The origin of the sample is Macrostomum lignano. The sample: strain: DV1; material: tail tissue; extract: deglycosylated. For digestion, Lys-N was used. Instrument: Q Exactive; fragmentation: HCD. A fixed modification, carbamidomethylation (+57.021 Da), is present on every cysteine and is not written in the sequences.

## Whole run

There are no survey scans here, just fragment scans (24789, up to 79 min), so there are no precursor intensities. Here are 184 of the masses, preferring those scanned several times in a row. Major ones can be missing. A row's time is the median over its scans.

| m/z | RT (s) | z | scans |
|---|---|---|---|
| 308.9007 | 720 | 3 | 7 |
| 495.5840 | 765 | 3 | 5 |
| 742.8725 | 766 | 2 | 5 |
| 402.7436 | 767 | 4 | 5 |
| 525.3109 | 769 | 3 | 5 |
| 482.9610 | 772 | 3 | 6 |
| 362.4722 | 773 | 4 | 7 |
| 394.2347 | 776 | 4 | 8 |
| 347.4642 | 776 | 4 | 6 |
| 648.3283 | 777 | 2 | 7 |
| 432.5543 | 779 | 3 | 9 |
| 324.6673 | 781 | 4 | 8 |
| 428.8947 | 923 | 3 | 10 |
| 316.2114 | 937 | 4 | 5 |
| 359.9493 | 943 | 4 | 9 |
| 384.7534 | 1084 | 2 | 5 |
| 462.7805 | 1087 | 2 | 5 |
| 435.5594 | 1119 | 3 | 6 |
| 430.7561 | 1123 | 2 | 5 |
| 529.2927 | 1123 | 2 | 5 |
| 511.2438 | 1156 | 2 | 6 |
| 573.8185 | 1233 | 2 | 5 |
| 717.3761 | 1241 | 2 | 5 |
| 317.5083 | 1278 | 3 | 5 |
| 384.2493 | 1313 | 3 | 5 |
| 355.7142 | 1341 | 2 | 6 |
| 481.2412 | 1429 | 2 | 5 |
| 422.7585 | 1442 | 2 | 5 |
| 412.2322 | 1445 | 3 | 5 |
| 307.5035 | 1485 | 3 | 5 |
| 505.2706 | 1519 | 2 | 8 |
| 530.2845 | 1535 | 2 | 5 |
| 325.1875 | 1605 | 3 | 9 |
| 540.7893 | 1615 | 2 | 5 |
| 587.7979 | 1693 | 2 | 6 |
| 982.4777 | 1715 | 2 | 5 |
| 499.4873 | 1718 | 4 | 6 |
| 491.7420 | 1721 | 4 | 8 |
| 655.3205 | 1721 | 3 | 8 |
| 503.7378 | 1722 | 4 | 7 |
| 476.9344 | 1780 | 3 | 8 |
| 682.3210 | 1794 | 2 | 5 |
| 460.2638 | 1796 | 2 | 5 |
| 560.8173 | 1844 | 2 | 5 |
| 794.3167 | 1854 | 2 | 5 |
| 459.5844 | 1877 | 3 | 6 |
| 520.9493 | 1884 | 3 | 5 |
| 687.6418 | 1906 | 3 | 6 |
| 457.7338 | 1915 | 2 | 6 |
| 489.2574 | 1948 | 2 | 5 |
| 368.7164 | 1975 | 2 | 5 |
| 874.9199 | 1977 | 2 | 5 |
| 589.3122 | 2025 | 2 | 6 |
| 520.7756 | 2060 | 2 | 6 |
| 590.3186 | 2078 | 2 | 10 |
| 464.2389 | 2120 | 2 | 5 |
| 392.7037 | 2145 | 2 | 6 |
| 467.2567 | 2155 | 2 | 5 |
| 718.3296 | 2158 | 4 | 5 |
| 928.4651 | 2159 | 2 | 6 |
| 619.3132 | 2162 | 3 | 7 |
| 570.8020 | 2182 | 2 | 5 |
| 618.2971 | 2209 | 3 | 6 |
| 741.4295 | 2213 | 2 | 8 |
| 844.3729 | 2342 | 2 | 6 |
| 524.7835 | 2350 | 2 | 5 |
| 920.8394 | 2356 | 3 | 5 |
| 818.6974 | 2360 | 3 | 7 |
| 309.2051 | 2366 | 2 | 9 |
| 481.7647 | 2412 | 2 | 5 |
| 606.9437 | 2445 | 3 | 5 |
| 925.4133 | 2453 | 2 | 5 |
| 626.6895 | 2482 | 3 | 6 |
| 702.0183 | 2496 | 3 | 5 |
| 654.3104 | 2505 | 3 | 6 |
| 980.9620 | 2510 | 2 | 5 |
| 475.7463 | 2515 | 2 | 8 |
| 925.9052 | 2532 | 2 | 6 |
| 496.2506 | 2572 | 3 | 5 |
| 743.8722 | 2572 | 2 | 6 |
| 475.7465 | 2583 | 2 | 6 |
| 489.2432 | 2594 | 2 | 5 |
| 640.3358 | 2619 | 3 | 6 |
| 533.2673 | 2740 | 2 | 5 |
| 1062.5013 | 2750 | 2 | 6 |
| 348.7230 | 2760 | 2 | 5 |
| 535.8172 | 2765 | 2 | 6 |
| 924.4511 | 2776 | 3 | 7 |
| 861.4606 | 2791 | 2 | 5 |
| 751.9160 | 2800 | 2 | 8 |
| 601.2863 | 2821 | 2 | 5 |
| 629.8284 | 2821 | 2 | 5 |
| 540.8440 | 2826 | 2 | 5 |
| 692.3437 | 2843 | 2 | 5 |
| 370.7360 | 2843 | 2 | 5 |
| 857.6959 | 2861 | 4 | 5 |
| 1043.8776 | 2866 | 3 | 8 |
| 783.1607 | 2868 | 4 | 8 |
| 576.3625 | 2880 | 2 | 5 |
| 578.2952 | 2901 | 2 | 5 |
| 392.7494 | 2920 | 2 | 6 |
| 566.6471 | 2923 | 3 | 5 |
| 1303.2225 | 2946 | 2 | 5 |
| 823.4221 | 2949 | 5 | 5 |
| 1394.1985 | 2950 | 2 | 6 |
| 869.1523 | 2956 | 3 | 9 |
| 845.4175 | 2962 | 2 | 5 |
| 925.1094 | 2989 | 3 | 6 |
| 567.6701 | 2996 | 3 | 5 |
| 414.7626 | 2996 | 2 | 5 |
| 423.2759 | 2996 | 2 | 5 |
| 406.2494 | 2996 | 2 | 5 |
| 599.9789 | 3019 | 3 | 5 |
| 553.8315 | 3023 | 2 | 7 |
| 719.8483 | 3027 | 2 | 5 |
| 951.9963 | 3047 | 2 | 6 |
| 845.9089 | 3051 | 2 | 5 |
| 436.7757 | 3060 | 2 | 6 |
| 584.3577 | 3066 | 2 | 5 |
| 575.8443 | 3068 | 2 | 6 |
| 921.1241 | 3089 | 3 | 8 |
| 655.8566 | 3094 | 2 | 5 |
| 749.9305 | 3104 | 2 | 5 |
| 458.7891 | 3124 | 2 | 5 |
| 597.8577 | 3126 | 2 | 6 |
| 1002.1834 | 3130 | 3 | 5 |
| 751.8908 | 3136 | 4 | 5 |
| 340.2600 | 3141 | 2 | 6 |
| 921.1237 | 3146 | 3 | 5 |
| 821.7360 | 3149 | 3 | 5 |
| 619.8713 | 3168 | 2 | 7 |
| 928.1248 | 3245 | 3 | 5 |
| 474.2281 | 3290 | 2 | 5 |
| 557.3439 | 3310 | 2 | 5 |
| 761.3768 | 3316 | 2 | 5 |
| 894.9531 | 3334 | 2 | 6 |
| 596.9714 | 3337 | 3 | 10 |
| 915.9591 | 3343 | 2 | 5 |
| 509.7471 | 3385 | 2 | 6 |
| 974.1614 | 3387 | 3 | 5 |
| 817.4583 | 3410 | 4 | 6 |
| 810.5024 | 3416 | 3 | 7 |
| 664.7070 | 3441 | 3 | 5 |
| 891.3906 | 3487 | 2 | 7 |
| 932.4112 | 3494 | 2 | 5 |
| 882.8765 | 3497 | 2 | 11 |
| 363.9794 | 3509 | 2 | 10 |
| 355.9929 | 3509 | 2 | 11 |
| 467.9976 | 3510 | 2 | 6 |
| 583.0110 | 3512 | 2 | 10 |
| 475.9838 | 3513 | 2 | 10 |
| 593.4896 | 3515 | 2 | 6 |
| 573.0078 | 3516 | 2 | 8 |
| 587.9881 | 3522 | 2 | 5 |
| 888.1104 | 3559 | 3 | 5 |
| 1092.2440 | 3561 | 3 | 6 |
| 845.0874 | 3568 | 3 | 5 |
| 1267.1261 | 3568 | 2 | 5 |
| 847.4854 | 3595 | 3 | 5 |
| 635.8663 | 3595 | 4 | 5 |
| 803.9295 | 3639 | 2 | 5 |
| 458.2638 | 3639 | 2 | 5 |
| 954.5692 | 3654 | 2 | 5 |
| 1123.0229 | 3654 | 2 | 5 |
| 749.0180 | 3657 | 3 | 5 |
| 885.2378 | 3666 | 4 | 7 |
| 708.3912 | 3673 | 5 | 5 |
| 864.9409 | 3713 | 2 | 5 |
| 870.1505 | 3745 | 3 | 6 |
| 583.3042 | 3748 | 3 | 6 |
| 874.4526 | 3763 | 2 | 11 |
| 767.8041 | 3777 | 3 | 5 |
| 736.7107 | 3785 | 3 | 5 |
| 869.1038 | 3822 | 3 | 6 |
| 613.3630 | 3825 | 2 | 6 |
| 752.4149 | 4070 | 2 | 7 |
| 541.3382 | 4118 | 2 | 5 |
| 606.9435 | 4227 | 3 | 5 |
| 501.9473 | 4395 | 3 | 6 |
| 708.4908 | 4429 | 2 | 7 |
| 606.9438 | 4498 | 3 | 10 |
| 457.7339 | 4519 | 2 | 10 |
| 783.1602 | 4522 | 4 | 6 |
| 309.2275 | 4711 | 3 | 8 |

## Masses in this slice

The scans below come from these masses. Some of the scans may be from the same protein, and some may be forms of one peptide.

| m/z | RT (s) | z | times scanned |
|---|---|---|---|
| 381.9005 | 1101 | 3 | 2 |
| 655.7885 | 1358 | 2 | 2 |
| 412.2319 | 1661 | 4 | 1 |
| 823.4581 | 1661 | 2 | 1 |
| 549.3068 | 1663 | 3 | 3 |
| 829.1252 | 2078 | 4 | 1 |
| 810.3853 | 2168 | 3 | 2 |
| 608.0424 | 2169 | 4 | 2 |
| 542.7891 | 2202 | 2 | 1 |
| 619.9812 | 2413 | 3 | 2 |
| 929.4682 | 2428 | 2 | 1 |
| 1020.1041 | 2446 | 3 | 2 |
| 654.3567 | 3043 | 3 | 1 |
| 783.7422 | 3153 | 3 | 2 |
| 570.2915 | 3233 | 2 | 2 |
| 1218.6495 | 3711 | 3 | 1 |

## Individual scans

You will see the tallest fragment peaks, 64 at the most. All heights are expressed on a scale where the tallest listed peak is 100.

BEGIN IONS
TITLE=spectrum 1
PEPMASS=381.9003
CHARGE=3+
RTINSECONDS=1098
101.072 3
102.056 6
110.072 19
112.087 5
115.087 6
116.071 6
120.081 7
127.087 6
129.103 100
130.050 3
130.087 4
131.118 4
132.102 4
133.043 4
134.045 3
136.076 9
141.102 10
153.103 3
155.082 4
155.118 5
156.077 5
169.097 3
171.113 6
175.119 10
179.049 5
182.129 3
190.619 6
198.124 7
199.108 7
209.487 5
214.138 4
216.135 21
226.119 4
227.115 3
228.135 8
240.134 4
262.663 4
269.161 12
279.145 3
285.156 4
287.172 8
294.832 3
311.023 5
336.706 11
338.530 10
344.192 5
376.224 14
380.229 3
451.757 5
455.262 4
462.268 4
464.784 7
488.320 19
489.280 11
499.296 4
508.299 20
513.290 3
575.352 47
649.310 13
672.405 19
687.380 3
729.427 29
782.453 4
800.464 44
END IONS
Best candidate: KSKAGPSSRLL
Assignment confidence: 99%
Protein: Uncharacterized protein (BOX15_Mlig005470g1, A0A267GML3)
Ions assigned:
575.352 → y5
800.464 → y8
729.427 → y7
216.135 → b2
508.299 → y10^2
488.320 → y4
672.405 → y6
376.224 → prec-NH3^3
269.161 → int SKA-H2O
336.706 → y6^2
228.135 → b5-NH3^2
287.172 → int SKA
198.124 → b2-H2O
199.108 → b2-NH3
464.784 → y9^2
127.087 → int GP-CO
112.087 → imm(R-NH3)
344.192 → int SKAG
132.102 → y1
155.082 → int GP
226.119 → int AGP
499.296 → y10-H2O^2
455.262 → b5-NH3
782.453 → y8-H2O

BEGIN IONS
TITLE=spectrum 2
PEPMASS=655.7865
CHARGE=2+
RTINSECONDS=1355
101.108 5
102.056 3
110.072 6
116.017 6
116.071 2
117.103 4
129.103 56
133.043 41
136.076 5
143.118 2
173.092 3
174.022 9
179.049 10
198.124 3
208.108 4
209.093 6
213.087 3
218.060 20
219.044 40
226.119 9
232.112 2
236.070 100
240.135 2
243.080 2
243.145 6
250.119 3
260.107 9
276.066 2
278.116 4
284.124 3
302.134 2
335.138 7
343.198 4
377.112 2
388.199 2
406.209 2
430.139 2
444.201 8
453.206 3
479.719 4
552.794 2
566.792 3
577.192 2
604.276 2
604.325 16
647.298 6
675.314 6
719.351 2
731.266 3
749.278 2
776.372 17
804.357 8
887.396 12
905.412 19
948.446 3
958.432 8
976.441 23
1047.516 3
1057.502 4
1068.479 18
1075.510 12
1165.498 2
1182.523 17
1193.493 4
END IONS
Best candidate: KVDCTAETAVCG
Assignment confidence: 90%
Protein: Uncharacterized protein (BOX15_Mlig005470g1, A0A267GML3)
Ions assigned:
236.070 → y2
133.043 → imm(C(cam))
976.441 → b9
218.060 → y2-H2O
905.412 → b8
1075.510 → b10
887.396 → b8-H2O
444.201 → b8-H2O^2
958.432 → b9-H2O
804.357 → b7
335.138 → y3
675.314 → b6
101.108 → a1
479.719 → b9-H2O^2
343.198 → b3
1057.502 → b10-H2O
948.446 → a9
102.056 → imm(E)
453.206 → b8^2
1047.516 → a10
284.124 → int TAE-H2O
302.134 → int TAE
377.112 → int DCT
604.276 → b5
Probable co-eluting peptide: KNYEGDGRLVC (2+, m/z 655.82): y1 179.049, b2 243.145, y2 278.116, b3 406.209, y5 604.325, y6 719.351, y7 776.372, y9 1068.479, y10 1182.523

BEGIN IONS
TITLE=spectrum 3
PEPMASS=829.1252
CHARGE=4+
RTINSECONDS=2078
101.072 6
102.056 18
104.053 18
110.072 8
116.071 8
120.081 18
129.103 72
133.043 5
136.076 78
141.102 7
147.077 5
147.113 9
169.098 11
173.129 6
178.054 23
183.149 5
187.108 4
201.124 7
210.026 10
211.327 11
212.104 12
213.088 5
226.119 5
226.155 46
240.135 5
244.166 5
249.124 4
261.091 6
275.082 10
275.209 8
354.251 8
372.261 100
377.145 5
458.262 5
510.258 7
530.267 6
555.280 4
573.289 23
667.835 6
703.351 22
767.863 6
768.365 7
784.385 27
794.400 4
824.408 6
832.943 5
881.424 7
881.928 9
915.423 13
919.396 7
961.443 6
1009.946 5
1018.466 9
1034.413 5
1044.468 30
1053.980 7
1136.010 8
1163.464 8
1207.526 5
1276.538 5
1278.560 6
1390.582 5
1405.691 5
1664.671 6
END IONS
Best candidate: KSLEDPNMEYANCNLEDAEANRDFDPKK
Assignment confidence: 99%
Protein: Sodium/potassium-transporting ATPase subunit beta (A0A1I8GX12)
Ions assigned:
372.261 → y3
136.076 → imm(Y)
129.103 → y1-H2O
226.155 → int PK
1044.468 → b9
784.385 → b7
573.289 → b5
104.053 → imm(M)
102.056 → imm(E)
120.081 → imm(F)
915.423 → b8
212.104 → int PN
275.082 → int NC
881.928 → y15^2 13C
147.113 → y1
1018.466 → y17^2
354.251 → y3-H2O
275.209 → y2
1053.980 → y18^2
881.424 → y15^2
201.124 → int SL
768.365 → y13^2 13C
261.091 → int ME
824.408 → y14^2
961.443 → y16^2
1278.560 → b11
767.863 → y13^2
173.129 → int SL-CO
133.043 → imm(C(cam))
1207.526 → b10
1009.946 → y17-NH3^2
458.262 → b4
213.088 → int DP
555.280 → b5-H2O

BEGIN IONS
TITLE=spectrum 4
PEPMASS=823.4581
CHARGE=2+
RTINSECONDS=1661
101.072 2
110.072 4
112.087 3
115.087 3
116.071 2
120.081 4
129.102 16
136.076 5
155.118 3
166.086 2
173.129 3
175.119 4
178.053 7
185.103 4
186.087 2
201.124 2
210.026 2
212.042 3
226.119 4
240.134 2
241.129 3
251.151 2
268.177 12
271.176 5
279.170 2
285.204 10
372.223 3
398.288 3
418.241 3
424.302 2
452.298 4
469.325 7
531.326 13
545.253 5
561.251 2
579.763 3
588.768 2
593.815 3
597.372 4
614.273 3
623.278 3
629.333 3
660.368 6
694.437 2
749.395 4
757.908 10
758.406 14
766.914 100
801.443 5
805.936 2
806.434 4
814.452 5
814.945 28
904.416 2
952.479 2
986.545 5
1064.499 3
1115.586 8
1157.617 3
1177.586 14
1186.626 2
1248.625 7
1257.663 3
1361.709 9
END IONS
Best candidate: KRLAPQYEEAATRL
Assignment confidence: 99%
Protein: Uncharacterized protein (BOX15_Mlig005470g1, A0A267GML3)
Ions assigned:
814.945 → prec-NH3^2
1177.586 → y10
758.406 → b13^2 13C
531.326 → y5
268.177 → b2-NH3
757.908 → b13^2
285.204 → b2
1361.709 → y12
1115.586 → b9
1248.625 → y11
469.325 → b4
660.368 → y6
986.545 → b8
136.076 → imm(Y)
271.176 → y2-NH3
814.452 → prec-H2O^2
452.298 → b4-NH3
749.395 → b13-NH3^2
226.119 → int PQ
112.087 → imm(R-NH3)
593.815 → b10^2
398.288 → b3
1257.663 → b11
372.223 → y3-NH3
629.333 → b11^2
694.437 → b6
101.072 → imm(Q)
952.479 → y8
1186.626 → b10

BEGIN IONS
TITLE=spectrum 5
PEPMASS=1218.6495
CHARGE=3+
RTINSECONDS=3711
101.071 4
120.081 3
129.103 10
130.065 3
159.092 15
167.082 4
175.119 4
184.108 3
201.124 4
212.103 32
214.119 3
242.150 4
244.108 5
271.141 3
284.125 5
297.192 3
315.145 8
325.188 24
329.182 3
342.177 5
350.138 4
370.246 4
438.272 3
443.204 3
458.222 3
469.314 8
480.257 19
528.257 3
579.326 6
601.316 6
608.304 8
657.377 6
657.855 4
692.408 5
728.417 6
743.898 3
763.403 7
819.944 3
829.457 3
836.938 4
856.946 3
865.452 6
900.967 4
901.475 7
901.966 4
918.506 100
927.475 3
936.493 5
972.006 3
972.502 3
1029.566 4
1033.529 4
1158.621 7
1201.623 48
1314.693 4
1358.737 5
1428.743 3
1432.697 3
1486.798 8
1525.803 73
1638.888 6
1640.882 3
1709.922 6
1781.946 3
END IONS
Best candidate: KQLVGMATSLESLQWGAAAALPNLPADPELVGFTR selected as M+2
Assignment confidence: 99%
Protein: Glycosyl hydrolase family 13 catalytic domain-containing protein (BOX15_Mlig034295g1, A0A267EXJ6)
Ions assigned:
918.506 → y8
1525.803 → y14
1201.623 → y11
212.103 → int PN
325.188 → int LPN
480.257 → y4
159.092 → imm(W)
608.304 → int PNLPAD
469.314 → b4
315.145 → int QW
1486.798 → b14
901.475 → y8-NH3
763.403 → y14^2
1158.621 → b11
657.377 → b6
579.326 → y5
601.316 → y11^2
1638.888 → y15
865.452 → b16^2
728.417 → b7
1709.922 → y16
284.125 → int PAD
692.408 → y6
936.493 → b18^2
244.108 → int WG
1358.737 → b13
1029.566 → b10
101.071 → imm(Q)
370.246 → b3
201.124 → int SL
900.967 → b17^2
242.150 → int QL
1033.529 → y9
1314.693 → y12
657.855 → y12^2
175.119 → y1
836.938 → b15^2
972.502 → b19^2 13C
743.898 → b14^2
829.457 → b8
120.081 → b2-H2O^2
214.119 → int AAA
458.222 → int ESLQ
184.108 → int PN-CO
271.141 → int GAAA
1428.743 → y13
329.182 → int SLQ
856.946 → b16-NH3^2
438.272 → int LPNL
819.944 → y15^2
972.006 → b19^2
443.204 → int QWGA
927.475 → b18-H2O^2

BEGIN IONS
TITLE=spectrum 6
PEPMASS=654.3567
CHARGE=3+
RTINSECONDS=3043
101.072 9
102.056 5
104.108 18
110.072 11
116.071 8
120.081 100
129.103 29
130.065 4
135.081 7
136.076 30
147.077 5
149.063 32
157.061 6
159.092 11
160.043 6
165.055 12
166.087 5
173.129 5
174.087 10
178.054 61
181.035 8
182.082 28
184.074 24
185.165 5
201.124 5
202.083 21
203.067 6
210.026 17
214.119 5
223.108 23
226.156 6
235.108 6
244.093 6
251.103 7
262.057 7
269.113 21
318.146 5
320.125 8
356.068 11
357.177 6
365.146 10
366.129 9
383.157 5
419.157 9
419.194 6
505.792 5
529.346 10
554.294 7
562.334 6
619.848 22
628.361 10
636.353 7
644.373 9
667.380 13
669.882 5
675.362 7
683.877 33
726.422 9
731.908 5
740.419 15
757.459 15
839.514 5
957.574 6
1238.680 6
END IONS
Best candidate: KNLDRLVGNLDQLVNSY
Assignment confidence: 99%
Protein: Sodium/potassium-transporting ATPase subunit beta (A0A1I8GX12)
Ions assigned:
683.877 → b12^2
136.076 → imm(Y)
182.082 → y1
619.848 → b11^2
269.113 → y2
740.419 → b13^2
365.146 → y3-H2O
101.072 → imm(Q)
366.129 → y3-NH3
675.362 → b12-NH3^2
251.103 → y2-H2O
357.177 → int LDQ
1238.680 → b11
562.334 → b10^2
731.908 → b13-NH3^2
839.514 → b7
383.157 → y3
505.792 → b9^2

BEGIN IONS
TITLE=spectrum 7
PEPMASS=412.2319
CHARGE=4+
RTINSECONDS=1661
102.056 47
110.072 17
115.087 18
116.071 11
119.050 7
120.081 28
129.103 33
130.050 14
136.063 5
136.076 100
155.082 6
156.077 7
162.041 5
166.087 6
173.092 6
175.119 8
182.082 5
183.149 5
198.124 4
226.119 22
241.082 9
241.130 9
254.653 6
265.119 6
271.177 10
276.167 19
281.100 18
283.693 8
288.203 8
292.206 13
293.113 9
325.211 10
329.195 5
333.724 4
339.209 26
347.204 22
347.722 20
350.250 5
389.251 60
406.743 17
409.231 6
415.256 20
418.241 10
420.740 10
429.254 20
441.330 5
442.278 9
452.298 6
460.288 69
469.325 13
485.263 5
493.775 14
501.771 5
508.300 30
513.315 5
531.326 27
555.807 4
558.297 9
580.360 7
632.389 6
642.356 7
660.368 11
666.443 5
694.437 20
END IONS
Same neutral mass as scan 4, in a different charge state and at about the same time. Shared peaks include that scan's b4, b6, y5 and y6.
Best candidate: KRLAPQYEEAATRL
Assignment confidence: 99%
Protein: Uncharacterized protein (BOX15_Mlig005470g1, A0A267GML3)
Ions assigned:
136.076 → imm(Y)
460.288 → y4
389.251 → y3
102.056 → imm(E)
531.326 → y5
339.209 → b6-NH3^2
226.119 → int PQ
429.254 → b7^2
694.437 → b6
347.722 → b6^2
493.775 → b8^2
469.325 → b4
660.368 → y6
420.740 → b7-NH3^2
271.177 → y2-NH3
558.297 → b9^2
442.278 → y4-H2O
293.113 → int YE
283.693 → b5^2
288.203 → y2
642.356 → y6-H2O
265.119 → int YE-CO
173.092 → int AT
155.082 → int AT-H2O
452.298 → b4-NH3
513.315 → y5-H2O
329.195 → int ATR
485.263 → b8-NH3^2
441.330 → a4
666.443 → a6
198.124 → int PQ-CO

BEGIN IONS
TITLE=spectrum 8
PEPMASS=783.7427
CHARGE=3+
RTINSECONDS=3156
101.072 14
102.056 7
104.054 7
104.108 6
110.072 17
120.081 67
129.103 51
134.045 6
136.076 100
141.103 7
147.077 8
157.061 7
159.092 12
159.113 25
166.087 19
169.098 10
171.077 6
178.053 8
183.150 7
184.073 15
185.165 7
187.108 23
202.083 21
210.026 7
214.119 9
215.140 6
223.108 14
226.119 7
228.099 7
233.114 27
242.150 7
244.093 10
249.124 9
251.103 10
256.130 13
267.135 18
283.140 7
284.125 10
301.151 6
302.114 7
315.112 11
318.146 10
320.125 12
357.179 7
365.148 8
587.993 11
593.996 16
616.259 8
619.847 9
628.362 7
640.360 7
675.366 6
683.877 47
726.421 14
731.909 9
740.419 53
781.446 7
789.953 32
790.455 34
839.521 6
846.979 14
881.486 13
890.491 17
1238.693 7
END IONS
Compared with scan 6, the neutral mass is about 388.16 Da heavier. Shared peaks include that scan's b11, b11^2, b12^2 and b13^2.
Best candidate: KNLDRLVGNLDQLVNSYSSVN[Deamidated]
Assignment confidence: 90%
Protein: Sodium/potassium-transporting ATPase subunit beta (A0A1I8GX12)
Ions assigned:
136.076 → imm(Y)
740.419 → b13^2
683.877 → b12^2
790.455 → b14^2 13C
789.953 → b14^2
233.114 → y2
890.491 → b16^2
846.979 → b15^2
101.072 → imm(Q)
881.486 → b16-H2O^2
619.847 → b11^2
731.909 → b13-NH3^2
365.148 → int NSY
1238.693 → b11
226.119 → b2-NH3
781.446 → b14-NH3^2
283.140 → int VNS-H2O
357.179 → int LDQ
301.151 → int VNS
134.045 → y1
675.366 → b12-NH3^2

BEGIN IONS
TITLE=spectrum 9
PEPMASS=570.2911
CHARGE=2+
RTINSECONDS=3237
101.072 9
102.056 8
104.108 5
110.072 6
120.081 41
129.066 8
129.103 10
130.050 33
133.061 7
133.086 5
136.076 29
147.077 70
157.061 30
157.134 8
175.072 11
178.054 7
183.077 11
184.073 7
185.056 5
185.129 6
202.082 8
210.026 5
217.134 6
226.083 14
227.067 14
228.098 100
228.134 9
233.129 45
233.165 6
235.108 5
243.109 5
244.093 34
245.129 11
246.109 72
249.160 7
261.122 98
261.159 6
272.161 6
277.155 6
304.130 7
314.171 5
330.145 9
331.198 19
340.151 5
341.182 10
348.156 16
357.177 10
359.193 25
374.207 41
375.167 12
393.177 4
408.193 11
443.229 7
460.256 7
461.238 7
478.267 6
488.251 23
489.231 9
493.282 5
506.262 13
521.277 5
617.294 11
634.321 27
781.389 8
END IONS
Best candidate: SSALFPYLNQ
Assignment confidence: 99%
Protein: Sodium/potassium-transporting ATPase subunit beta (A0A1I8GX12)
Ions assigned:
228.098 → b3-H2O
261.122 → y2
246.109 → b3
147.077 → y1
374.207 → y3
120.081 → imm(F)
244.093 → y2-NH3
130.050 → y1-NH3
157.061 → b2-H2O
136.076 → imm(Y)
634.321 → y5
359.193 → b4
488.251 → b5-H2O
331.198 → a4
506.262 → b5
175.072 → b2
617.294 → y5-NH3
408.193 → int FPY
245.129 → int FP
357.177 → y3-NH3
341.182 → b4-H2O
228.134 → int LN
101.072 → imm(Q)
129.066 → y1-H2O
157.134 → int AL-CO
781.389 → y6
249.160 → int YL-CO
185.129 → int AL
478.267 → a5
233.165 → int LF-CO
217.134 → int FP-CO
277.155 → int YL
261.159 → int LF
272.161 → int SAL
521.277 → int LFPY
243.109 → y2-H2O

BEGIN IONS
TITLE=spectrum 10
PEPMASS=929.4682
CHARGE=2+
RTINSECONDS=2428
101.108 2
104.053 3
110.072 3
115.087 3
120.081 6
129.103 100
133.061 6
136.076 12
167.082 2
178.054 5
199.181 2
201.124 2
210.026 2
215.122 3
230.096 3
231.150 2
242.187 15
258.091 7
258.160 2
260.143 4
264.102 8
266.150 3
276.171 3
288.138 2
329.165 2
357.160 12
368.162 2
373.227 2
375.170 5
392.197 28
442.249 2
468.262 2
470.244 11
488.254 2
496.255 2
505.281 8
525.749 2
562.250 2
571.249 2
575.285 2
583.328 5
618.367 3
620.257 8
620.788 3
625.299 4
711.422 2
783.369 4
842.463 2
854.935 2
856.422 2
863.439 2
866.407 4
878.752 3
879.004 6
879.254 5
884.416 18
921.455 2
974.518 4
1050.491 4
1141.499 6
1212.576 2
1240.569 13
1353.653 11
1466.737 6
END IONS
Best candidate: KFGYESATPCVIIKMN
Assignment confidence: 99%
Protein: Sodium/potassium-transporting ATPase subunit beta (A0A1I8GX12)
Ions assigned:
392.197 → y3
884.416 → b8
242.187 → int IK
1240.569 → b11
357.160 → int PCV
136.076 → imm(Y)
470.244 → int PCVI
1353.653 → b12
264.102 → y2
505.281 → y4
258.091 → int PC
1466.737 → b13
120.081 → imm(F)
1141.499 → b10
133.061 → y1
375.170 → y3-NH3
583.328 → int PCVII
783.369 → b7
866.407 → b8-H2O
974.518 → y8
625.299 → b5
260.143 → int KM
104.053 → imm(M)
276.171 → b2
620.788 → b11^2
230.096 → int PC-CO
618.367 → y5
101.108 → a1
863.439 → b15^2
571.249 → b10^2
373.227 → int IKM
496.255 → b4
1212.576 → a11
468.262 → a4
368.162 → int FGY
856.422 → y15-H2O^2
258.160 → b2-H2O
488.254 → y4-NH3
562.250 → b10-H2O^2
711.422 → int PCVIIK
854.935 → b15-NH3^2

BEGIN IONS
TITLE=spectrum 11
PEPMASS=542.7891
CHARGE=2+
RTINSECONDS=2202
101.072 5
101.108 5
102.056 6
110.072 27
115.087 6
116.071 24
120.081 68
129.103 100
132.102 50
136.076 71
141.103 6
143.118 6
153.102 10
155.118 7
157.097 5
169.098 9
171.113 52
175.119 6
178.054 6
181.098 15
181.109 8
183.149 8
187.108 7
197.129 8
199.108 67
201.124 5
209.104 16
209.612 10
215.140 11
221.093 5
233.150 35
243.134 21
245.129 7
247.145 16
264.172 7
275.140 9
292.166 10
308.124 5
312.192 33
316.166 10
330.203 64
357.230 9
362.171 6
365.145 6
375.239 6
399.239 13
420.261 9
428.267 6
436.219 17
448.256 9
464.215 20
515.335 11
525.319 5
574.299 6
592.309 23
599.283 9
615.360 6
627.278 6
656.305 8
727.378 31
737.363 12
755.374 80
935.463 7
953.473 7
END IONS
Best candidate: KYGVSGYPTL
Assignment confidence: 99%
Protein: Uncharacterized protein (BOX15_Mlig005470g1, A0A267GML3)
Ions assigned:
755.374 → b7
136.076 → imm(Y)
330.203 → y3
132.102 → y1
233.150 → y2
312.192 → y3-H2O
727.378 → a7
592.309 → b6
737.363 → b7-H2O
215.140 → y2-H2O
292.166 → b2
420.261 → a4
448.256 → b4
275.140 → b2-NH3
953.473 → b9
264.172 → a2
935.463 → b9-H2O
362.171 → int YPT
574.299 → b6-H2O
308.124 → int SGY
101.108 → a1

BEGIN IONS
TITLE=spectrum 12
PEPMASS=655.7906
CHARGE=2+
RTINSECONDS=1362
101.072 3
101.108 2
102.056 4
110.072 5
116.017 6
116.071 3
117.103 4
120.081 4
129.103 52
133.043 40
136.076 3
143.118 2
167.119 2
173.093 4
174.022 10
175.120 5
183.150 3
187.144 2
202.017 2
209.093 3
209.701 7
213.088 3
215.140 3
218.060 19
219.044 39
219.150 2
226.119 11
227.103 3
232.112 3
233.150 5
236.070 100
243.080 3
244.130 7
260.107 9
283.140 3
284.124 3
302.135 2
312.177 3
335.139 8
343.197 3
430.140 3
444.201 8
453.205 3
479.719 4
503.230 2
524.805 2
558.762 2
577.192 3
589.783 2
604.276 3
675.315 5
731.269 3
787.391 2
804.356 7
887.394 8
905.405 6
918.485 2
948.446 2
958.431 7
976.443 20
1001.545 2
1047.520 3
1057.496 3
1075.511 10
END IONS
Same precursor as scan 2 and at about the same time. The peaks in common include scan 2's b6, b7, b8, b8^2, b9, b10, y2 and y3.
Best candidate: KVDCTAETAVCG
Assignment confidence: 95%
Protein: Uncharacterized protein (BOX15_Mlig005470g1, A0A267GML3)
Ions assigned:
236.070 → y2
133.043 → imm(C(cam))
976.443 → b9
218.060 → y2-H2O
1075.511 → b10
335.139 → y3
444.201 → b8-H2O^2
887.394 → b8-H2O
804.356 → b7
958.431 → b9-H2O
905.405 → b8
675.315 → b6
479.719 → b9-H2O^2
102.056 → imm(E)
343.197 → b3
284.124 → int TAE-H2O
1057.496 → b10-H2O
1047.520 → a10
453.205 → b8^2
604.276 → b5
302.135 → int TAE
101.108 → a1
948.446 → a9
503.230 → b4

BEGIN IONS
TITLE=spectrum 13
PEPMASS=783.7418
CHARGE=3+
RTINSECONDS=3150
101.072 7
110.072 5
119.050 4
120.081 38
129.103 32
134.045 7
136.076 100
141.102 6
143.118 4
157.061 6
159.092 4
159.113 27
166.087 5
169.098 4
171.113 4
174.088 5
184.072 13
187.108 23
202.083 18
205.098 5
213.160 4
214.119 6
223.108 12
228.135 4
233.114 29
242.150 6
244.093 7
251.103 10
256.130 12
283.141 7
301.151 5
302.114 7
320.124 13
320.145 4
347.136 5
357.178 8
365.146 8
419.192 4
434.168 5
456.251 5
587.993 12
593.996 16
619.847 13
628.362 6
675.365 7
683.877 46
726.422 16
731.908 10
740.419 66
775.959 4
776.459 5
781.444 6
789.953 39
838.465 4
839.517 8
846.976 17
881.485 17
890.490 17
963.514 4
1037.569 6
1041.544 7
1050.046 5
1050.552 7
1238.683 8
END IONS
The same precursor as scan 8 and at about the same time. Recurring here: that scan's b11^2, b12^2, b13^2, b14^2, b15^2, b16^2, y1 and y2.
Best candidate: KNLDRLVGNLDQLVNSYSSVN[Deamidated]
Assignment confidence: 98%
Protein: Sodium/potassium-transporting ATPase subunit beta (A0A1I8GX12)
Ions assigned:
136.076 → imm(Y)
740.419 → b13^2
683.877 → b12^2
789.953 → b14^2
233.114 → y2
159.113 → int SV-CO
187.108 → int SV
202.083 → int NS
846.976 → b15^2
881.485 → b16-H2O^2
890.490 → b16^2
619.847 → b11^2
184.072 → int NS-H2O
223.108 → int SY-CO
731.908 → b13-NH3^2
251.103 → int SY
365.146 → int NSY
357.178 → int LDQ
839.517 → b7
1238.683 → b11
244.093 → int DQ
101.072 → imm(Q)
1050.552 → b19-H2O^2 13C
675.365 → b12-NH3^2
134.045 → y1
283.141 → int VNS-H2O
214.119 → int VN
242.150 → int QL
781.444 → b14-NH3^2
1050.046 → b19-H2O^2
347.136 → int NSY-H2O
301.151 → int VNS
174.088 → int NS-CO
838.465 → b15-NH3^2
320.145 → y3
228.135 → int NL
963.514 → b17-NH3^2
213.160 → int LV
169.098 → int SV-H2O

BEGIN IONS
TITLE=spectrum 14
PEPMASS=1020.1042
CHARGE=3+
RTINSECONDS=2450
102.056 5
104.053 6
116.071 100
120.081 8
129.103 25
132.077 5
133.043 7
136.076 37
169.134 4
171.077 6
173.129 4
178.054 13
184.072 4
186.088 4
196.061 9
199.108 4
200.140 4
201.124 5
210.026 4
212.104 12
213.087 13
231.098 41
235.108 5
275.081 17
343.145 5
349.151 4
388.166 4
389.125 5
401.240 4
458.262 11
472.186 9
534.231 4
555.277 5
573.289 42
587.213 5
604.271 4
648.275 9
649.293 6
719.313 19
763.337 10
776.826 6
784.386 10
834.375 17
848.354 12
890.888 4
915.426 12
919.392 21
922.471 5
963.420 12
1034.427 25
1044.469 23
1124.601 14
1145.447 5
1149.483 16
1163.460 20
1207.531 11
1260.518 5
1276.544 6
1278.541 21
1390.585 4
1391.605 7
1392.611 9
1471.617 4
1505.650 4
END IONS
Best candidate: KSLEDPNMEYANCNLEDAEANRDFDP selected as M+1
Assignment confidence: 99%
Protein: Sodium/potassium-transporting ATPase subunit beta (A0A1I8GX12)
Ions assigned:
116.071 → y1
573.289 → b5
231.098 → y2
136.076 → imm(Y)
1044.469 → b9
275.081 → int NC
834.375 → y7
1149.483 → y10
213.087 → y2-H2O
915.426 → b8
212.104 → int PN
963.420 → y8
1207.531 → b10
458.262 → b4
763.337 → y6
784.386 → b7
472.186 → int PNME
1392.611 → b12
120.081 → imm(F)
1391.605 → y12
133.043 → imm(C(cam))
649.293 → y5
776.826 → b13^2
104.053 → imm(M)
555.277 → b5-H2O
102.056 → imm(E)
201.124 → int SL
343.145 → int PNM
389.125 → int NCN
235.108 → int YA
1260.518 → y11-H2O
1471.617 → b25^2
534.231 → int RDFD
388.166 → int CNL
173.129 → int SL-CO
199.108 → b2-NH3
186.088 → int AN
1505.650 → y13
604.271 → b10^2
349.151 → int YAN

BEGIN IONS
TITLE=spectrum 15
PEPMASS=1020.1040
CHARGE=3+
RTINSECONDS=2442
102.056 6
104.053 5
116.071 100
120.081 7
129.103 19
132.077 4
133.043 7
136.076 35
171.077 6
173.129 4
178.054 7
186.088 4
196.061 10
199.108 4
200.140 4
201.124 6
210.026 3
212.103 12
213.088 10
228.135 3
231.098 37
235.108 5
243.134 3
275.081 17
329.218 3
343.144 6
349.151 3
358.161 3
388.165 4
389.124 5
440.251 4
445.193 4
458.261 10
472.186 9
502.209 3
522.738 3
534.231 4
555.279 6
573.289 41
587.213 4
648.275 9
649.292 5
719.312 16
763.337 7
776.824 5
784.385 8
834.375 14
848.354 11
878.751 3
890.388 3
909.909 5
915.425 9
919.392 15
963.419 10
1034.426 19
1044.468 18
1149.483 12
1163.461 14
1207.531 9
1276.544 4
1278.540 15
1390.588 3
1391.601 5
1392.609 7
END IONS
Best candidate: KSLEDPNMEYANCNLEDAEANRDFDP selected as M+1
Assignment confidence: 99%
Protein: Sodium/potassium-transporting ATPase subunit beta (A0A1I8GX12)
Ions assigned:
116.071 → y1
573.289 → b5
231.098 → y2
136.076 → imm(Y)
1044.468 → b9
275.081 → int NC
834.375 → y7
1149.483 → y10
212.103 → int PN
213.088 → y2-H2O
458.261 → b4
963.419 → y8
915.425 → b8
1207.531 → b10
472.186 → int PNME
784.385 → b7
133.043 → imm(C(cam))
763.337 → y6
120.081 → imm(F)
1392.609 → b12
102.056 → imm(E)
343.144 → int PNM
201.124 → int SL
555.279 → b5-H2O
104.053 → imm(M)
776.824 → b13^2
389.124 → int NCN
1391.601 → y12
235.108 → int YA
649.292 → y5
534.231 → int RDFD
186.088 → int AN
445.193 → int SLED
200.140 → int NL-CO
388.165 → int CNL
440.251 → b4-H2O
199.108 → b2-NH3
173.129 → int SL-CO
358.161 → int LED
228.135 → int NL
502.209 → int NCNL
890.388 → b15^2
522.738 → b9^2
349.151 → int YAN
243.134 → int LE
329.218 → b3

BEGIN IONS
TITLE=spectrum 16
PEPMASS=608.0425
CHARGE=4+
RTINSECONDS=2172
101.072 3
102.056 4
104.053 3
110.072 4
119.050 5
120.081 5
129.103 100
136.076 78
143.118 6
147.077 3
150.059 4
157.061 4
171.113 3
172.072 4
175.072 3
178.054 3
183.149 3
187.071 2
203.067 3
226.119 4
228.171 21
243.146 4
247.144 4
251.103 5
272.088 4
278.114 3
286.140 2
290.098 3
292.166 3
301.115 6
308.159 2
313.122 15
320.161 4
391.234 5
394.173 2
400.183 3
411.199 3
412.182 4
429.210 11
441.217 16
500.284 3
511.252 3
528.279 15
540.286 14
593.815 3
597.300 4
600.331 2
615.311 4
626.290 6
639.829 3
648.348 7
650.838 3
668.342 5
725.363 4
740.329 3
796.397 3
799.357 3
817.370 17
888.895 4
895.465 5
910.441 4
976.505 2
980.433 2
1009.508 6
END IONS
Best candidate: KNGEVSSDYNGPREADGIVKYM
Assignment confidence: 99%
Protein: Uncharacterized protein (BOX15_Mlig005470g1, A0A267GML3)
Ions assigned:
136.076 → imm(Y)
228.171 → int VK
817.370 → b8
441.217 → y3
313.122 → y2
528.279 → b5
540.286 → y4
429.210 → b4
301.115 → int NGE
143.118 → int GI-CO
626.290 → int PREADG
391.234 → int VKY
668.342 → y12^2
157.061 → int SS-H2O
888.895 → b17^2
597.300 → b6-H2O
615.311 → b6
272.088 → int SSD-H2O
725.363 → y13^2
412.182 → b4-NH3
150.059 → y1
243.146 → b2
102.056 → imm(E)
226.119 → b2-NH3
172.072 → int NG
400.183 → b8-H2O^2
511.252 → b5-NH3
203.067 → int SD
500.284 → a5
292.166 → int KY
175.072 → int SS
278.114 → int YN
411.199 → b4-H2O
171.113 → int GI
290.098 → int SSD
147.077 → int SS-CO
799.357 → b8-H2O
104.053 → imm(M)
639.829 → y11^2
286.140 → int GEV
187.071 → int GE
980.433 → b9
308.159 → b6^2

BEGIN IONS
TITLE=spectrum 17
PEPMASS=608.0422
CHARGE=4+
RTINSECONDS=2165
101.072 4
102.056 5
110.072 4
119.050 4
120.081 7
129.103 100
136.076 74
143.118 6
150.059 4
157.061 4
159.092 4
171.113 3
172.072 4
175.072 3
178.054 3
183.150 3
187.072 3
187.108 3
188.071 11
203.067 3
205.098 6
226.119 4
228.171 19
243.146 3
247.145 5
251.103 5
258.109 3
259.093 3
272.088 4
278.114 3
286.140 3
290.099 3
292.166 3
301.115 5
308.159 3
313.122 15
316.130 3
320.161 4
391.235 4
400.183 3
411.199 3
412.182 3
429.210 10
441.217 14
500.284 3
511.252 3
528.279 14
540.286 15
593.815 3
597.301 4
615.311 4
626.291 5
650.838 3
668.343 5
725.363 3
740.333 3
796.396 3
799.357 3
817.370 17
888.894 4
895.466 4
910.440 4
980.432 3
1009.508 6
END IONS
Same precursor as scan 16 and at about the same time. Shared peaks include that scan's b9, b17^2, y1, y2, y3, y4, y12^2 and y13^2.
Best candidate: KNGEVSSDYNGPREADGIVKYM
Assignment confidence: 99%
Protein: Uncharacterized protein (BOX15_Mlig005470g1, A0A267GML3)
Ions assigned:
136.076 → imm(Y)
228.171 → int VK
817.370 → b8
313.122 → y2
540.286 → y4
528.279 → b5
441.217 → y3
429.210 → b4
143.118 → int GI-CO
301.115 → int NGE
102.056 → imm(E)
626.291 → int PREADG
668.343 → y12^2
615.311 → b6
157.061 → int SS-H2O
888.894 → b17^2
150.059 → y1
391.235 → int VKY
172.072 → int NG
226.119 → b2-NH3
272.088 → int SSD-H2O
597.301 → b6-H2O
400.183 → b8-H2O^2
203.067 → int SD
725.363 → y13^2
511.252 → b5-NH3
412.182 → b4-NH3
243.146 → b2
500.284 → a5
290.099 → int SSD
187.072 → int GE
286.140 → int GEV
171.113 → int GI
292.166 → int KY
411.199 → b4-H2O
799.357 → b8-H2O
187.108 → int VS
308.159 → b6^2
278.114 → int YN
175.072 → int SS
980.432 → b9

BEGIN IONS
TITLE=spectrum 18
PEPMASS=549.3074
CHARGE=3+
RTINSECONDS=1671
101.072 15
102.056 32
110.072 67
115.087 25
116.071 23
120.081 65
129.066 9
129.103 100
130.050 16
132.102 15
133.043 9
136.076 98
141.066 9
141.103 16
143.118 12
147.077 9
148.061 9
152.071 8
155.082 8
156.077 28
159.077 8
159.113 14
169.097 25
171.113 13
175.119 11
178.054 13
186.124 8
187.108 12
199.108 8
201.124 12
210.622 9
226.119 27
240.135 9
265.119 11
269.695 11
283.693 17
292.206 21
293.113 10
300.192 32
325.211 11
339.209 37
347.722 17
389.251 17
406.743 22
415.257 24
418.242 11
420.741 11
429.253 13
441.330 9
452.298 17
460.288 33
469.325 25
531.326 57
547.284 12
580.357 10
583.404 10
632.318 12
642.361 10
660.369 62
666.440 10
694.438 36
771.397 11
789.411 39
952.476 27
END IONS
The same neutral mass as scan 4, at another charge and at about the same time. The peaks in common include scan 4's b4, b6, y5, y6 and y8.
Best candidate: KRLAPQYEEAATRL
Assignment confidence: 99%
Protein: Uncharacterized protein (BOX15_Mlig005470g1, A0A267GML3)
Ions assigned:
136.076 → imm(Y)
660.369 → y6
531.326 → y5
789.411 → y7
339.209 → b6-NH3^2
694.438 → b6
460.288 → y4
102.056 → imm(E)
952.476 → y8
469.325 → b4
452.298 → b4-NH3
347.722 → b6^2
283.693 → b5^2
389.251 → y3
132.102 → y1
101.072 → imm(Q)
429.253 → b7^2
771.397 → y7-H2O
420.741 → b7-NH3^2
642.361 → y6-H2O
666.440 → a6
441.330 → a4
186.124 → y3-H2O^2

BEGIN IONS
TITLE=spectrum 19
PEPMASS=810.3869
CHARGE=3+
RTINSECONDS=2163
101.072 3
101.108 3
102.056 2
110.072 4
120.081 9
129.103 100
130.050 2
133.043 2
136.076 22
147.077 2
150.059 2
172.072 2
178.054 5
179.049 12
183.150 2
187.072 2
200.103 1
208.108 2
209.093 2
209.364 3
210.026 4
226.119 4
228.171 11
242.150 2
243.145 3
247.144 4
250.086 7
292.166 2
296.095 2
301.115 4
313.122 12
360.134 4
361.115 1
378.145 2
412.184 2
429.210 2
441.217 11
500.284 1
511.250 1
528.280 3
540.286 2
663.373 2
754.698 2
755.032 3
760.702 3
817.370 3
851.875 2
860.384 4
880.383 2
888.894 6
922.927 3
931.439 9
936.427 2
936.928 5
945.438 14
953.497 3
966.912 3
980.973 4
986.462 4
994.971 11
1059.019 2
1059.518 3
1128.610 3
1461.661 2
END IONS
The same neutral mass as scan 17, in a different charge state and at about the same time. Shared peaks include that scan's b4, b5, b8, b17^2, y1, y2, y3 and y4.
Best candidate: KNGEVSSDYNGPREADGIVKYM
Assignment confidence: 90%
Protein: Uncharacterized protein (BOX15_Mlig005470g1, A0A267GML3)
Ions assigned:
136.076 → imm(Y)
945.438 → b18^2
313.122 → y2
994.971 → b19^2
441.217 → y3
888.894 → b17^2
936.928 → b18-NH3^2
226.119 → b2-NH3
986.462 → b19-NH3^2
860.384 → b16^2
301.115 → int NGE
817.370 → b8
528.280 → b5
243.145 → b2
1059.518 → b20^2 13C
101.108 → a1
150.059 → y1
102.056 → imm(E)
429.210 → b4
880.383 → b17-NH3^2
1059.019 → b20^2
936.427 → b18-H2O^2
851.875 → b16-NH3^2
540.286 → y4
412.184 → b4-NH3
500.284 → a5
511.250 → b5-NH3

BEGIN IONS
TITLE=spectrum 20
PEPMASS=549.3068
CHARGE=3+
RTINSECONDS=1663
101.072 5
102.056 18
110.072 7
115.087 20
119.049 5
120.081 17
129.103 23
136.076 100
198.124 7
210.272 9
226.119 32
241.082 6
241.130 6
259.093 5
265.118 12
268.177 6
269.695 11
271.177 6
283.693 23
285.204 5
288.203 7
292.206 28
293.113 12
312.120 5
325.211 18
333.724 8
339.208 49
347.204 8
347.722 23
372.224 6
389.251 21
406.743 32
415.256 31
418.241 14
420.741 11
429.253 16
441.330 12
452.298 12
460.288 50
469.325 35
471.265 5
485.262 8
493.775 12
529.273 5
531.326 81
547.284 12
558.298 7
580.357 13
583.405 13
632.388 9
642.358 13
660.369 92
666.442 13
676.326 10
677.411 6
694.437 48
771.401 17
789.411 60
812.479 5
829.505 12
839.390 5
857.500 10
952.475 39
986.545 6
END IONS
The same neutral mass as scan 7, in a different charge state and at about the same time. Recurring here: scan 7's b7^2, b8^2, b9^2, y2, y3, y4, y5 and y6.
Best candidate: KRLAPQYEEAATRL
Assignment confidence: 99%
Protein: Uncharacterized protein (BOX15_Mlig005470g1, A0A267GML3)
Ions assigned:
136.076 → imm(Y)
660.369 → y6
531.326 → y5
789.411 → y7
460.288 → y4
339.208 → b6-NH3^2
694.437 → b6
952.475 → y8
469.325 → b4
226.119 → int PQ
347.722 → b6^2
283.693 → b5^2
389.251 → y3
102.056 → imm(E)
771.401 → y7-H2O
429.253 → b7^2
666.442 → a6
642.358 → y6-H2O
441.330 → a4
265.118 → int YE-CO
293.113 → int YE
452.298 → b4-NH3
829.505 → a7
493.775 → b8^2
420.741 → b7-NH3^2
857.500 → b7
485.262 → b8-NH3^2
198.124 → int PQ-CO
288.203 → y2
558.298 → b9^2
677.411 → b6-NH3
271.177 → y2-NH3
986.545 → b8
372.224 → y3-NH3
241.082 → int EE-H2O
268.177 → b2-NH3
101.072 → imm(Q)
259.093 → int EE
285.204 → b2

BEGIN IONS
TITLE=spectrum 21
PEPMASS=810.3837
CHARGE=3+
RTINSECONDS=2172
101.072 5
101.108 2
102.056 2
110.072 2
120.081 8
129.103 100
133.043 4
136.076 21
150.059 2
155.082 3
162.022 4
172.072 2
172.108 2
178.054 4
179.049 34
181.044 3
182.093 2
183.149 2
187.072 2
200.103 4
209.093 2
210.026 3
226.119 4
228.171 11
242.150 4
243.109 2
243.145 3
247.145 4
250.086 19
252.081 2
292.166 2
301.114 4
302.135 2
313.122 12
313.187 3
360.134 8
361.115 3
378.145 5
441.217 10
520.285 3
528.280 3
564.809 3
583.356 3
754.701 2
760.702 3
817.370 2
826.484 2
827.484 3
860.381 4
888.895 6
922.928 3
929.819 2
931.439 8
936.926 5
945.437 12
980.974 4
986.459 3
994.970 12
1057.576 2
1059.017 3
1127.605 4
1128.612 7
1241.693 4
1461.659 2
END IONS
The same precursor as scan 19 and at about the same time. The peaks in common include that scan's b16^2, b17^2, b18^2, b19^2, b20^2, y1, y2 and y3.
Best candidate: KNGEVSSDYNGPREADGIVKYM
Assignment confidence: 90%
Protein: Uncharacterized protein (BOX15_Mlig005470g1, A0A267GML3)
Ions assigned:
136.076 → imm(Y)
945.437 → b18^2
994.970 → b19^2
313.122 → y2
441.217 → y3
888.895 → b17^2
936.926 → b18-NH3^2
226.119 → b2-NH3
301.114 → int NGE
860.381 → b16^2
986.459 → b19-NH3^2
243.145 → b2
528.280 → b5
1059.017 → b20^2
102.056 → imm(E)
817.370 → b8
101.108 → a1
150.059 → y1
Probable co-eluting peptide: KVNQIGSVTEAIQAC (2+, m/z 809.42): y1 179.049, b2 228.171, y2 250.086, y3 378.145, b5 583.356, b8 826.484, b11 1127.605

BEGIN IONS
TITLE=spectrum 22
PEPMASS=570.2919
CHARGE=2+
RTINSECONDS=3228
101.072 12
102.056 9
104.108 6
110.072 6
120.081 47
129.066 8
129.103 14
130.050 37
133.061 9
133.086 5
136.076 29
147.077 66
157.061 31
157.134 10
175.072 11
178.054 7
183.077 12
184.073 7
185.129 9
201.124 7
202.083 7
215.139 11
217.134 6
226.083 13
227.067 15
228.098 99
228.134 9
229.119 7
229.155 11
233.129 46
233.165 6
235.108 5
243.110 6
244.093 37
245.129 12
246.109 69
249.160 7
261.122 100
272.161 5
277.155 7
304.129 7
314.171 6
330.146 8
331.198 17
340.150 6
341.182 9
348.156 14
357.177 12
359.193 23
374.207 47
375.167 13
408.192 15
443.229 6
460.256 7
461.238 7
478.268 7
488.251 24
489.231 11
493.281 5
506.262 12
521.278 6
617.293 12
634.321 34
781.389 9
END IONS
The same precursor as scan 9 and at about the same time. Shared peaks include that scan's b3, b4, b5, y1, y2, y3, y5 and y6.
Best candidate: SSALFPYLNQ
Assignment confidence: 99%
Protein: Sodium/potassium-transporting ATPase subunit beta (A0A1I8GX12)
Ions assigned:
261.122 → y2
228.098 → b3-H2O
246.109 → b3
147.077 → y1
374.207 → y3
120.081 → imm(F)
130.050 → y1-NH3
244.093 → y2-NH3
634.321 → y5
157.061 → b2-H2O
136.076 → imm(Y)
488.251 → b5-H2O
359.193 → b4
331.198 → a4
408.192 → int FPY
506.262 → b5
245.129 → int FP
101.072 → imm(Q)
617.293 → y5-NH3
357.177 → y3-NH3
175.072 → b2
157.134 → int AL-CO
781.389 → y6
228.134 → int LN
341.182 → b4-H2O
185.129 → int AL
129.066 → y1-H2O
277.155 → int YL
478.268 → a5
249.160 → int YL-CO
521.278 → int LFPY
243.110 → y2-H2O
217.134 → int FP-CO
272.161 → int SAL

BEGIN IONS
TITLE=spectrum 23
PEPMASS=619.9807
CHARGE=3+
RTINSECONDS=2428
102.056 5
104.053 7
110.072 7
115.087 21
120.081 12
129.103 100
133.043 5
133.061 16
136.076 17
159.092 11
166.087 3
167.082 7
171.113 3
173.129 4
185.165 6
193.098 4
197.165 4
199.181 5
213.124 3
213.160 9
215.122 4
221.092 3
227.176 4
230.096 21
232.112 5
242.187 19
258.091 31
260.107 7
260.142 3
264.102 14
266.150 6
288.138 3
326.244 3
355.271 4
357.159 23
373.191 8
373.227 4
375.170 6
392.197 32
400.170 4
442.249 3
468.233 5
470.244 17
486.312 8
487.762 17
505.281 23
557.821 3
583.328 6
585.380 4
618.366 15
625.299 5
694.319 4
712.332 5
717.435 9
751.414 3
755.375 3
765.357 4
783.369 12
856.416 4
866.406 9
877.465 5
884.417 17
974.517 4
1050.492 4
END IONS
Same neutral mass as scan 10, in a different charge state and at about the same time. Recurring here: that scan's b7, b8, y1, y2, y3, y4, y5 and y8.
Best candidate: KFGYESATPCVIIKMN
Assignment confidence: 99%
Protein: Sodium/potassium-transporting ATPase subunit beta (A0A1I8GX12)
Ions assigned:
392.197 → y3
357.159 → int PCV
505.281 → y4
884.417 → b8
470.244 → int PCVI
136.076 → imm(Y)
487.762 → y8^2
133.061 → y1
618.366 → y5
264.102 → y2
783.369 → b7
120.081 → imm(F)
717.435 → y6
866.406 → b8-H2O
373.191 → int CVI
486.312 → int IIKM
104.053 → imm(M)
583.328 → int PCVII
375.170 → y3-NH3
625.299 → b5
133.043 → imm(C(cam))
712.332 → b6
877.465 → y7
102.056 → imm(E)
373.227 → int IKM
974.517 → y8
355.271 → int IIK
694.319 → b6-H2O
765.357 → b7-H2O
856.416 → y15-H2O^2
326.244 → int VII
755.375 → a7

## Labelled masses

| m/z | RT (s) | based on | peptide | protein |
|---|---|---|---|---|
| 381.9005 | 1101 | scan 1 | KSKAGPSSRLL | Uncharacterized protein (A0A267GML3) |
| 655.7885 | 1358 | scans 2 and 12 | KVDCTAETAVCG | Uncharacterized protein (A0A267GML3) |
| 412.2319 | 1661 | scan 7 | KRLAPQYEEAATRL | Uncharacterized protein (A0A267GML3) |
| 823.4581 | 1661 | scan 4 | KRLAPQYEEAATRL | Uncharacterized protein (A0A267GML3) |
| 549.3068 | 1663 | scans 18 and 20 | KRLAPQYEEAATRL | Uncharacterized protein (A0A267GML3) |
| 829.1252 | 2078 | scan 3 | KSLEDPNMEYANCNLEDAEANRDFDPKK | Sodium/potassium-transporting ATPase subunit beta (A0A1I8GX12) |
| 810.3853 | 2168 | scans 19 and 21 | KNGEVSSDYNGPREADGIVKYM | Uncharacterized protein (A0A267GML3) |
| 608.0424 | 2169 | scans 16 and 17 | KNGEVSSDYNGPREADGIVKYM | Uncharacterized protein (A0A267GML3) |
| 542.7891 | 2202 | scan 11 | KYGVSGYPTL | Uncharacterized protein (A0A267GML3) |
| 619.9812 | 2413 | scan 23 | KFGYESATPCVIIKMN | Sodium/potassium-transporting ATPase subunit beta (A0A1I8GX12) |
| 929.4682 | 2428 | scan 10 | KFGYESATPCVIIKMN | Sodium/potassium-transporting ATPase subunit beta (A0A1I8GX12) |
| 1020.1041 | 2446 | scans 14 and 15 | KSLEDPNMEYANCNLEDAEANRDFDP selected as M+1 | Sodium/potassium-transporting ATPase subunit beta (A0A1I8GX12) |
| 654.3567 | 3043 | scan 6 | KNLDRLVGNLDQLVNSY | Sodium/potassium-transporting ATPase subunit beta (A0A1I8GX12) |
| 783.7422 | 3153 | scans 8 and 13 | KNLDRLVGNLDQLVNSYSSVN[Deamidated] | Sodium/potassium-transporting ATPase subunit beta (A0A1I8GX12) |
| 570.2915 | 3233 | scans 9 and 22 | SSALFPYLNQ | Sodium/potassium-transporting ATPase subunit beta (A0A1I8GX12) |
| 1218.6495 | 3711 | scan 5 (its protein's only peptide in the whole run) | KQLVGMATSLESLQWGAAAALPNLPADPELVGFTR selected as M+2 | Glycosyl hydrolase family 13 catalytic domain-containing protein (A0A267EXJ6) (rests on one peptide) |

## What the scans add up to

- Scans 1, 2, 4, 7, 11, 12, 16, 17, 18, 19, 20 and 21: 5 peptides of Uncharacterized protein (BOX15_Mlig005470g1, A0A267GML3). These scans cover residues 53-66, 77-98 and 102-134 of its 490 residues.
- Scans 3, 6, 8, 9, 10, 13, 14, 15, 22 and 23: 6 peptides of Sodium/potassium-transporting ATPase subunit beta (A0A1I8GX12). These scans cover residues 107-155, 174-189 and 244-253 of its 309 residues.